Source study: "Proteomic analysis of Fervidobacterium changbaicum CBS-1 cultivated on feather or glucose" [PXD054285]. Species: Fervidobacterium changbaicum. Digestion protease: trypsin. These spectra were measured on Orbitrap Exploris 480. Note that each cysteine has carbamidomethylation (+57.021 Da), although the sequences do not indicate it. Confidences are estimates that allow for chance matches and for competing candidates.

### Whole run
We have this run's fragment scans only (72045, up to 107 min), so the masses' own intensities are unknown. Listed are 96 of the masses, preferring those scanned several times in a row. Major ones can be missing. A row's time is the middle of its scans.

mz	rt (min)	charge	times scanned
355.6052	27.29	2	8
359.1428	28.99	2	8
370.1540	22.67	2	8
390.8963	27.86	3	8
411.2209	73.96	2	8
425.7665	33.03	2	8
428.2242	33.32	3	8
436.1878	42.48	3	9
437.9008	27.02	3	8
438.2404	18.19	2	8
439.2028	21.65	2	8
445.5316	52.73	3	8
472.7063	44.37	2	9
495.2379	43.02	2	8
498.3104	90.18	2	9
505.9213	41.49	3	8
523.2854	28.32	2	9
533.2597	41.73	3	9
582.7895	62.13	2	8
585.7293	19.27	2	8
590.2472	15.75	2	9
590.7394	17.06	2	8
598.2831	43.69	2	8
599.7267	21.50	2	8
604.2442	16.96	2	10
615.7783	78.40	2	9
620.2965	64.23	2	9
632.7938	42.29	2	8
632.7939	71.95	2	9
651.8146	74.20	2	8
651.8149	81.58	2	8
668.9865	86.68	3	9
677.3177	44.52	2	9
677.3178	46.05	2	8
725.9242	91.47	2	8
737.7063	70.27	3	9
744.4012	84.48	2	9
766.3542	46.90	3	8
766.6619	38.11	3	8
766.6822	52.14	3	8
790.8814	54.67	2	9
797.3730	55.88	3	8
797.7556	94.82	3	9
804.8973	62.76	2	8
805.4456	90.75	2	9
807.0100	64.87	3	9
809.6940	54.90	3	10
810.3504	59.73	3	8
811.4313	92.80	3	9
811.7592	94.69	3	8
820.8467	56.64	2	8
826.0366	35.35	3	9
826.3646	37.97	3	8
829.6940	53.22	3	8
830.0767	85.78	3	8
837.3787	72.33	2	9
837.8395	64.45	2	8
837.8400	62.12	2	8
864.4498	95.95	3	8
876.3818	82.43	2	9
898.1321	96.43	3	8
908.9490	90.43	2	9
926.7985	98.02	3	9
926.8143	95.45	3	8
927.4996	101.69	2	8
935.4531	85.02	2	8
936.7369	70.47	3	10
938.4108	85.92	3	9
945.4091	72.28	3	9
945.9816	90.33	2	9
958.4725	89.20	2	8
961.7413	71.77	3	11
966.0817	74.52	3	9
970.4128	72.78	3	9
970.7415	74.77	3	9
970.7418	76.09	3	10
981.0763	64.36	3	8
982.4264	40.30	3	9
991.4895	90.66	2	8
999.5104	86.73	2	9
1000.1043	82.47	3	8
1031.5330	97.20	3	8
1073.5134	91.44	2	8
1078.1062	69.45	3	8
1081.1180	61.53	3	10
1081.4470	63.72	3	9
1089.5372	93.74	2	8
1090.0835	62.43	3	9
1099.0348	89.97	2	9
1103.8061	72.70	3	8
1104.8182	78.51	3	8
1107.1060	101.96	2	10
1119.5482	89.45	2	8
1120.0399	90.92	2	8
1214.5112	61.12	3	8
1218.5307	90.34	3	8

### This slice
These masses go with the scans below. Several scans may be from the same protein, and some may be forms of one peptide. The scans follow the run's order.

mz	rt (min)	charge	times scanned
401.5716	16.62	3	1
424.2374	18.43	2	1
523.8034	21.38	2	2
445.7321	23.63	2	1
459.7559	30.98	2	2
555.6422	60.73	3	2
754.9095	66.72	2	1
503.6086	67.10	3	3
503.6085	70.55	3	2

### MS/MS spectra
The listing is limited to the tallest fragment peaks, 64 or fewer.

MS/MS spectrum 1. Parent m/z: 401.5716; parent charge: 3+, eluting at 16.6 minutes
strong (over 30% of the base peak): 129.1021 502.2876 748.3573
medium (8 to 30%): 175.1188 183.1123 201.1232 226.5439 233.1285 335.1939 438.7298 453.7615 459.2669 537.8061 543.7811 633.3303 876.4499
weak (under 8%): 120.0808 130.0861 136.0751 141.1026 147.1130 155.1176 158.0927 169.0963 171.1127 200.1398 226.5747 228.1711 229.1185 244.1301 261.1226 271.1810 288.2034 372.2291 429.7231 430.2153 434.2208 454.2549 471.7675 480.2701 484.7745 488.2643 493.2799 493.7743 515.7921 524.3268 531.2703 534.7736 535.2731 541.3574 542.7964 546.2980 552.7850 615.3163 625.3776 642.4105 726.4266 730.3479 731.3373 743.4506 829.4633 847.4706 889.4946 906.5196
Peak identities:
mz,ion
175.1188,y1 +R
541.3574,y4 +PIR
271.1810,y4++
642.4105,y5 +T
743.4506,y6 +T
372.2291,y6++
906.5196,y7 +Y
453.7615,y7++
502.2876,y8++ +P
335.1939,y8+++
537.8061,y9++ +A
200.1398,b2 +KA
158.0927,y1-NH3
524.3268,y4-NH3
625.3776,y5-NH3
726.4266,y6-NH3
889.4946,y7-NH3
493.2799,y8-H2O++
493.7743,y8-NH3++
183.1123,b2-NH3
136.0751,imm(Y)
Leading candidate: KAPYTTPIRR
Conf.: 0.99
Likely also present: VEVKDSSGNLR, charge 3, m/z 401.88; its peaks: b2 229.1185, y2 288.2034, y4 459.2669, y5 546.2980, y6 633.3303, y7 748.3573, y8 876.4499

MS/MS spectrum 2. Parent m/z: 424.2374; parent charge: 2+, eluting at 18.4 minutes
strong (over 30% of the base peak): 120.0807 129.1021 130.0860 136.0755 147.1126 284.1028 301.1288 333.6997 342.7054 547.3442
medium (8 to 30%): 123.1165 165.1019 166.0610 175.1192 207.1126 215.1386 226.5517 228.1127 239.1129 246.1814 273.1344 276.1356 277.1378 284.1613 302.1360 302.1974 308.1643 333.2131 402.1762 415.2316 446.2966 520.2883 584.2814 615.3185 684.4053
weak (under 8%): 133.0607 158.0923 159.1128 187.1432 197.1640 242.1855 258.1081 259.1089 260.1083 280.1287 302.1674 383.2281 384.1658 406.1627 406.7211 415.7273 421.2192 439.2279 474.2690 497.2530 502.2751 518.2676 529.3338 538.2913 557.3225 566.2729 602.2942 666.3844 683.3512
Peak identities:
mz,ion
147.1126,y1 +K
246.1814,y2 +V
333.2131,y3 +S
446.2966,y4 +L
547.3442,y5 +T
684.4053,y6 +H
342.7054,y6++
301.1288,b2 +YH
402.1762,b3 +T
602.2942,b5 +LS
129.1021,y1-H2O
130.0860,y1-NH3
215.1386,y4-NH3++
529.3338,y5-H2O
333.6997,y6-H2O++
384.1658,b3-H2O
497.2530,b4-H2O
584.2814,b5-H2O
683.3512,b6-H2O
273.1344,a2
415.2316,p-H2O++
415.7273,p-NH3++
239.1129,internal HT
439.2279,internal HTLS
136.0755,imm(Y)
Leading candidate: YHTLSVK
Conf.: 0.99

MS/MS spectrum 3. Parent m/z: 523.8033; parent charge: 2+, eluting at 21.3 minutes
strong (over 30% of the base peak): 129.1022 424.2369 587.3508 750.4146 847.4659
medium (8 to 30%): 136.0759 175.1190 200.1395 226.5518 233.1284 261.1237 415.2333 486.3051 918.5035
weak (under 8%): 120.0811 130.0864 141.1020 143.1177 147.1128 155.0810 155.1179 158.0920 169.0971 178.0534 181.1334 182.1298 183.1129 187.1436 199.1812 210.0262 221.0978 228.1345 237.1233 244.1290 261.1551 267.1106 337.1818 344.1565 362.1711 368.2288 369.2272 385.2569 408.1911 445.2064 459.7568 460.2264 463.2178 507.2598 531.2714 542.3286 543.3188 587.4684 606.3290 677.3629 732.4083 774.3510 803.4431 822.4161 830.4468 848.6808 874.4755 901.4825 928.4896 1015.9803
Relative to scan 1, the neutral mass is about 156.10 Da lighter. The peaks in common include scan 1's b2 and y1. Moved by the same mass, divided by the ion's charge: scan 1's y4 to 385.2569 (y3 here), y5 to 486.3051 (y4 here), y6 to 587.3508 (y5 here), y7 to 750.4146 (y6 here), y8++ to 424.2369 (y7++ here).
Peak identities:
mz,ion
175.1190,y1 +R
385.2569,y3 +PI
486.3051,y4 +T
587.3508,y5 +T
750.4146,y6 +Y
847.4659,y7 +P
424.2369,y7++
918.5035,y8 +A
459.7568,y8++
200.1395,b2 +KA
158.0920,y1-NH3
368.2288,y3-NH3
732.4083,y6-H2O
830.4468,y7-NH3
415.2333,y7-H2O++
901.4825,y8-NH3
182.1298,b2-H2O
183.1129,b2-NH3
141.1020,internal AP-CO
169.0971,internal AP
233.1284,internal PY-CO
261.1237,internal PY
362.1711,internal PYT
463.2178,internal PYTT
136.0759,imm(Y)
Leading candidate: KAPYTTPIR
Conf.: 0.99

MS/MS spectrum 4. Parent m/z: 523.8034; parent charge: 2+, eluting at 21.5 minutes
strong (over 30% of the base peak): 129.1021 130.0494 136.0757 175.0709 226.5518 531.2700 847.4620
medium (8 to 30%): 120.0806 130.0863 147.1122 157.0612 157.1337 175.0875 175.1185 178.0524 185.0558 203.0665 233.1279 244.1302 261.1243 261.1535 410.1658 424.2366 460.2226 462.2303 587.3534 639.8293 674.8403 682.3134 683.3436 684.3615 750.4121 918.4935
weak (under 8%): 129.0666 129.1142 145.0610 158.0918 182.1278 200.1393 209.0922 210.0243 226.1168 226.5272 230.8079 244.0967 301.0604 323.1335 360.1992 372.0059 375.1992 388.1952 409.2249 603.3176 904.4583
Same precursor as scan 3 and at about the same time. The peaks in common include that scan's b2, y1, y5, y6, y7, y7++ and y8.
Peak identities:
mz,ion
175.1185,y1 +R
587.3534,y5
750.4121,y6 +Y
847.4620,y7 +P
424.2366,y7++
918.4935,y8 +A
200.1393,b2 +KA
158.0918,y1-NH3
182.1278,b2-H2O
129.1142,imm(R)
136.0757,imm(Y)
Leading candidate: KAPYTTPIR
Conf.: 0.99

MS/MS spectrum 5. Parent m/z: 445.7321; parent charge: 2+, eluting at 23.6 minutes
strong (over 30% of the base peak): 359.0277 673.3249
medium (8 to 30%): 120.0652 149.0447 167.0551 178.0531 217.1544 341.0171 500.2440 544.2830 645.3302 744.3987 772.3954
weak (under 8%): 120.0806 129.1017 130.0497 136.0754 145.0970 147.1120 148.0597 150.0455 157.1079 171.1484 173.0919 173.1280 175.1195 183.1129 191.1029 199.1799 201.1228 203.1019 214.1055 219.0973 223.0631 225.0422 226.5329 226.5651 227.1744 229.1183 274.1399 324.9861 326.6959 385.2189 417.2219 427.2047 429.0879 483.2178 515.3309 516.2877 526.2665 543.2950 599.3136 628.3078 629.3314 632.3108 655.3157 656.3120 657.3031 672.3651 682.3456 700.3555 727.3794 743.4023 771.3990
Peak identities:
mz,ion
120.0652,y1 +T
191.1029,y2 +A
385.2189,b3 +RLD
500.2440,b4 +D
599.3136,b5 +V
700.3555,b6 +T
771.3990,b7 +A
173.0919,y2-H2O
274.1399,y3-H2O
483.2178,b4-NH3
682.3456,b6-H2O
672.3651,a6
743.4023,a7
Leading candidate: RLDDVTAT
Conf.: 0.85
Also possible: something unlisted (prob. 0.15)

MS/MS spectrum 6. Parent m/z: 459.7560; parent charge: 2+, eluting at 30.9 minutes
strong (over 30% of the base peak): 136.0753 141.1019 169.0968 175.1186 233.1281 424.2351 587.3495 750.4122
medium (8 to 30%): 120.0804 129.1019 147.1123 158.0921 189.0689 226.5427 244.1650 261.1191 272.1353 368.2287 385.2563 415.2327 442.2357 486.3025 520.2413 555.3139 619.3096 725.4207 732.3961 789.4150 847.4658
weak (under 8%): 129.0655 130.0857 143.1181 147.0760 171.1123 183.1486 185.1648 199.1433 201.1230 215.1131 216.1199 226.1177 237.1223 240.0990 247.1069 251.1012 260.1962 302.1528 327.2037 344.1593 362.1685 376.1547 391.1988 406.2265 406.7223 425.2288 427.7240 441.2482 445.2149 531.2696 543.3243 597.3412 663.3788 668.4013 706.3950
Relative to scan 3, this peptide measures about 128.09 Da lighter. The peaks in common include scan 3's y1, y3, y4, y5, y6, y7 and y7++.
Peak identities:
mz,ion
175.1186,y1 +R
385.2563,y3 +PI
486.3025,y4 +T
587.3495,y5 +T
750.4122,y6 +Y
847.4658,y7 +P
424.2351,y7++
169.0968,b2 +AP
158.0921,y1-NH3
368.2287,y3-NH3
732.3961,y6-H2O
415.2327,y7-H2O++
141.1019,a2
344.1593,internal PYT-H2O
362.1685,internal PYT
136.0753,imm(Y)
Leading candidate: APYTTPIR
Conf.: 0.99
Likely also present: MGIVEM[+15.9949]PK, charge 2, m/z 460.73; its peaks: y1 147.1123, b2 189.0689, y2 244.1650, b3 302.1528, y3 391.1988, y4 520.2413, y5 619.3096, y7 789.4150

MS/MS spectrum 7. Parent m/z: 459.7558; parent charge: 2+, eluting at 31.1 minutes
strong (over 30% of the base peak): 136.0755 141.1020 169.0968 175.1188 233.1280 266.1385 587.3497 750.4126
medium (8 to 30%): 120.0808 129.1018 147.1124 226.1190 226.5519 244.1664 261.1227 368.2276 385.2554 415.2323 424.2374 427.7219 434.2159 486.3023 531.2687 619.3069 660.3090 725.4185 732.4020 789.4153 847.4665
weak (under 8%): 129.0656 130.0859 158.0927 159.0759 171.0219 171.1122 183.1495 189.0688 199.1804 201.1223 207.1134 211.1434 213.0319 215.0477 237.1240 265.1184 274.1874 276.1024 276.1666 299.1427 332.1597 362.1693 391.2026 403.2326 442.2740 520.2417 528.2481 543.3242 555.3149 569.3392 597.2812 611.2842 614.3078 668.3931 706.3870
The same precursor as scan 6 and at about the same time. Recurring here: scan 6's b2, y1, y3, y4, y5, y6, y7 and y7++.
Peak identities:
mz,ion
175.1188,y1 +R
385.2554,y3 +PI
486.3023,y4 +T
587.3497,y5 +T
750.4126,y6 +Y
847.4665,y7 +P
424.2374,y7++
169.0968,b2 +AP
332.1597,b3 +Y
158.0927,y1-NH3
368.2276,y3-NH3
569.3392,y5-H2O
732.4020,y6-H2O
415.2323,y7-H2O++
141.1020,a2
183.1495,internal PI-CO
211.1434,internal PI
233.1280,internal PY-CO
237.1240,internal YT-CO
261.1227,internal PY
265.1184,internal YT
362.1693,internal PYT
136.0755,imm(Y)
Leading candidate: APYTTPIR
Conf.: 0.99
Likely also present: MGIVEM[+15.9949]PK, charge 2, m/z 460.73; its peaks: y1 147.1124, b2 189.0688, y2 244.1664, y3 391.2026, y4 520.2417, y5 619.3069, y7 789.4153

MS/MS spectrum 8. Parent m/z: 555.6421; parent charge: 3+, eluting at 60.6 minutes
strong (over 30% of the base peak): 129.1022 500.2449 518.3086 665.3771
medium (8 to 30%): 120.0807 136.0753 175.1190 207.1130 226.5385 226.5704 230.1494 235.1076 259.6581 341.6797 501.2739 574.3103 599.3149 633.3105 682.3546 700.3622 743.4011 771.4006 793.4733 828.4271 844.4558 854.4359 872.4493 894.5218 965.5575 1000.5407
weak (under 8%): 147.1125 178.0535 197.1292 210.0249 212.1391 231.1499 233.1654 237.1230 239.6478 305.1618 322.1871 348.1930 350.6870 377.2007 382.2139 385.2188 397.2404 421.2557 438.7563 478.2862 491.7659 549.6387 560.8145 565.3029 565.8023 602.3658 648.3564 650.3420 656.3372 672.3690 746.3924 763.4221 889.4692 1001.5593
Compared with scan 5, this peptide measures about 774.45 Da heavier. The peaks in common include that scan's b3, b4, b5, b6 and b7. Moved by the same mass: that scan's y1 to 894.5218 (y7 here), y2 to 965.5575 (y8 here).
Peak identities:
mz,ion
175.1190,y1 +R
322.1871,y2 +F
421.2557,y3 +V
518.3086,y4 +P
259.6581,y4++
665.3771,y5 +F
793.4733,y6 +K
397.2404,y6++
894.5218,y7 +T
965.5575,y8 +A
385.2188,b3 +RLD
500.2449,b4 +D
599.3149,b5 +V
700.3622,b6 +T
350.6870,b6++
771.4006,b7 +A
872.4493,b8 +T
1000.5407,b9 +K
574.3103,b10++ +F
672.3690,b12++ +PV
305.1618,y2-NH3
648.3564,y5-NH3
438.7563,y7-H2O++
746.3924,y13-NH3++
682.3546,b6-H2O
341.6797,b6-H2O++
377.2007,b7-H2O++
854.4359,b8-H2O
491.7659,b9-H2O++
565.3029,b10-H2O++
743.4011,a7
844.4558,a8
549.6387,p-H2O+++
197.1292,internal PV
212.1391,internal TK-H2O
230.1494,internal TK
120.0807,imm(F)
565.8023,b10-H2O++ isotope
Leading candidate: RLDDVTATKFPVFR
Conf.: 0.99

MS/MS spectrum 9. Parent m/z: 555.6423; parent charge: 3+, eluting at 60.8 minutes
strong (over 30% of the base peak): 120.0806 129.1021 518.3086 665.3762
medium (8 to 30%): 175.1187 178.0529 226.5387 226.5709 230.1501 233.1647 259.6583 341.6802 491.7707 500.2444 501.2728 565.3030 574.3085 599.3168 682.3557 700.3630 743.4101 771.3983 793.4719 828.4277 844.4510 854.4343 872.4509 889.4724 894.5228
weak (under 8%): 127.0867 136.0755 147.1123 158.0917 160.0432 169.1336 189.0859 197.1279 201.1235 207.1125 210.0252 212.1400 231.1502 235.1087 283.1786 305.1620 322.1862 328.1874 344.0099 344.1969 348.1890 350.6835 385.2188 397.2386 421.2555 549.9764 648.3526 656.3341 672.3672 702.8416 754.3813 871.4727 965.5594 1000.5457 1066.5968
The same precursor as scan 8 and at about the same time. Shared peaks include that scan's y3, y4, y4++, y5, y6, y6++, y7 and y8.
Peak identities:
mz,ion
175.1187,y1 +R
322.1862,y2 +F
421.2555,y3 +V
518.3086,y4 +P
259.6583,y4++
665.3762,y5 +F
793.4719,y6 +K
397.2386,y6++
894.5228,y7 +T
965.5594,y8 +A
1066.5968,y9 +T
385.2188,b3 +RLD
500.2444,b4 +D
599.3168,b5 +V
700.3630,b6 +T
350.6835,b6++
771.3983,b7 +A
872.4509,b8 +T
1000.5457,b9 +K
574.3085,b10++ +F
672.3672,b12++ +PV
158.0917,y1-NH3
305.1620,y2-NH3
648.3526,y5-NH3
127.0867,b2-NH3++
682.3557,b6-H2O
341.6802,b6-H2O++
754.3813,b7-NH3
854.4343,b8-H2O
491.7707,b9-H2O++
565.3030,b10-H2O++
844.4510,a8
169.1336,internal PV-CO
197.1279,internal PV
201.1235,internal VT
212.1400,internal TK-H2O
230.1501,internal TK
344.1969,internal FPV
120.0806,imm(F)
Leading candidate: RLDDVTATKFPVFR
Conf.: 0.99

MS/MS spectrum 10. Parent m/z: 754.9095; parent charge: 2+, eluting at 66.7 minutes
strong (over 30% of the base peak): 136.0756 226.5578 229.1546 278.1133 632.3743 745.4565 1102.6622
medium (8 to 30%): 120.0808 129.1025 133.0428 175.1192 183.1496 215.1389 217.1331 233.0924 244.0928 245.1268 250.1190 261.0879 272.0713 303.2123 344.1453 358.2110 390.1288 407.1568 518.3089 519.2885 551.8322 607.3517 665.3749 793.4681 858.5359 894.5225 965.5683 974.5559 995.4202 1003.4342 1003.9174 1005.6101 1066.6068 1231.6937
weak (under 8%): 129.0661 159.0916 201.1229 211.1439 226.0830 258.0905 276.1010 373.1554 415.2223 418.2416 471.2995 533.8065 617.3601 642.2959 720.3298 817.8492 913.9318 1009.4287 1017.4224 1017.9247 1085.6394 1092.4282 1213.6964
Compared with scan 8, the neutral mass is about 156.10 Da lighter. Recurring here: that scan's y1, y4, y5, y6 and y7. Shifted by that mass: that scan's b4 to 344.1453 (b3 here).
Peak identities:
mz,ion
175.1192,y1 +R
518.3089,y4 +PVF
665.3749,y5 +F
793.4681,y6 +K
894.5225,y7 +T
1066.6068,y9 +TA
533.8065,y9++
344.1453,b3 +LDD
201.1229,a2
120.0808,imm(F)
Leading candidate: LDDVTATKFPVFR
Conf.: 0.90

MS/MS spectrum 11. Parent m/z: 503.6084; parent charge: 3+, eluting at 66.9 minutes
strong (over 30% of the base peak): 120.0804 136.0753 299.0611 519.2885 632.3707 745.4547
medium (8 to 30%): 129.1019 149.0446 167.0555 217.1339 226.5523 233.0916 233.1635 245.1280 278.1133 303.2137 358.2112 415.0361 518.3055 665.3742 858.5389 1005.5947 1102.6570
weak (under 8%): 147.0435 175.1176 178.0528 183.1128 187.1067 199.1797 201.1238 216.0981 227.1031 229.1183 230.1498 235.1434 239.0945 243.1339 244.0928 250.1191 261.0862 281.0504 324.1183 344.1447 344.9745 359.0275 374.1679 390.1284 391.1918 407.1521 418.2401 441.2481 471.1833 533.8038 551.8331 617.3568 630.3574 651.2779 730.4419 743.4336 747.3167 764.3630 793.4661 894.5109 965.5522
The same neutral mass as scan 10, in a different charge state and at about the same time. The peaks in common include that scan's b3, y1, y4, y5, y6, y7 and y9++.
Peak identities:
mz,ion
175.1176,y1 +R
518.3055,y4 +PVF
665.3742,y5 +F
793.4661,y6 +K
894.5109,y7 +T
965.5522,y8 +A
533.8038,y9++ +T
229.1183,b2 +LD
344.1447,b3 +D
201.1238,a2
120.0804,imm(F)
Leading candidate: LDDVTATKFPVFR
Conf.: 0.90

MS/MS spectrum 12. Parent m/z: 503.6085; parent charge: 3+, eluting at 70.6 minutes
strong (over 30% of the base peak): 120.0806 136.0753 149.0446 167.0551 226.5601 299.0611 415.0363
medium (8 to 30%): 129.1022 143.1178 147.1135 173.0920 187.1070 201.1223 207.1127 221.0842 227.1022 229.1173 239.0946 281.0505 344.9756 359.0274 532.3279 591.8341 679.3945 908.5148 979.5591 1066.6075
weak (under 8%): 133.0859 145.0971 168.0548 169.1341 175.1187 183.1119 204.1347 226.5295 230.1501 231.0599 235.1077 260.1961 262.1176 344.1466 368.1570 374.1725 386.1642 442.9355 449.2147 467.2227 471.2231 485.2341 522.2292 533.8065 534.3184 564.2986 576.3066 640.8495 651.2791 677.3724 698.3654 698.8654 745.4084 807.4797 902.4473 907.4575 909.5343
The same precursor as scan 11, but 4 min later. The peaks in common include that scan's b2, b3, y1 and y9++.
Peak identities:
mz,ion
175.1187,y1 +R
1066.6075,y9
533.8065,y9++
640.8495,y11++ +DV
698.3654,y12++ +D
229.1173,b2 +LD
344.1466,b3 +D
201.1223,a2
120.0806,imm(F)
698.8654,y12++ isotope
Leading candidate: LDDVTATKFPVFR
Conf.: 0.90

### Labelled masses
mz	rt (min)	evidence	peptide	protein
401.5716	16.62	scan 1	KAPYTTPIRR	gcvPB
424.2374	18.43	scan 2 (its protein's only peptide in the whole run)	YHTLSVK	DUF368 domain-containing protein (A0ABX5QRD2) (rests on one peptide)
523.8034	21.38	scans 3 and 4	KAPYTTPIR	gcvPB
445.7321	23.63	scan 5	RLDDVTAT	gcvPB
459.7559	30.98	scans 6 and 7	APYTTPIR	gcvPB
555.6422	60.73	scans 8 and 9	RLDDVTATKFPVFR	gcvPB
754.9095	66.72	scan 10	LDDVTATKFPVFR	gcvPB
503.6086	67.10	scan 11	LDDVTATKFPVFR	gcvPB
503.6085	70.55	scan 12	LDDVTATKFPVFR	gcvPB

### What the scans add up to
- Scans 1, 3, 4, 5, 6, 7, 8, 9, 10, 11 and 12: 6 peptides of Probable glycine dehydrogenase (decarboxylating) subunit 2 (gcvPB, A0ABX5QRC0). These scans cover residues 452-474 of its 477 residues.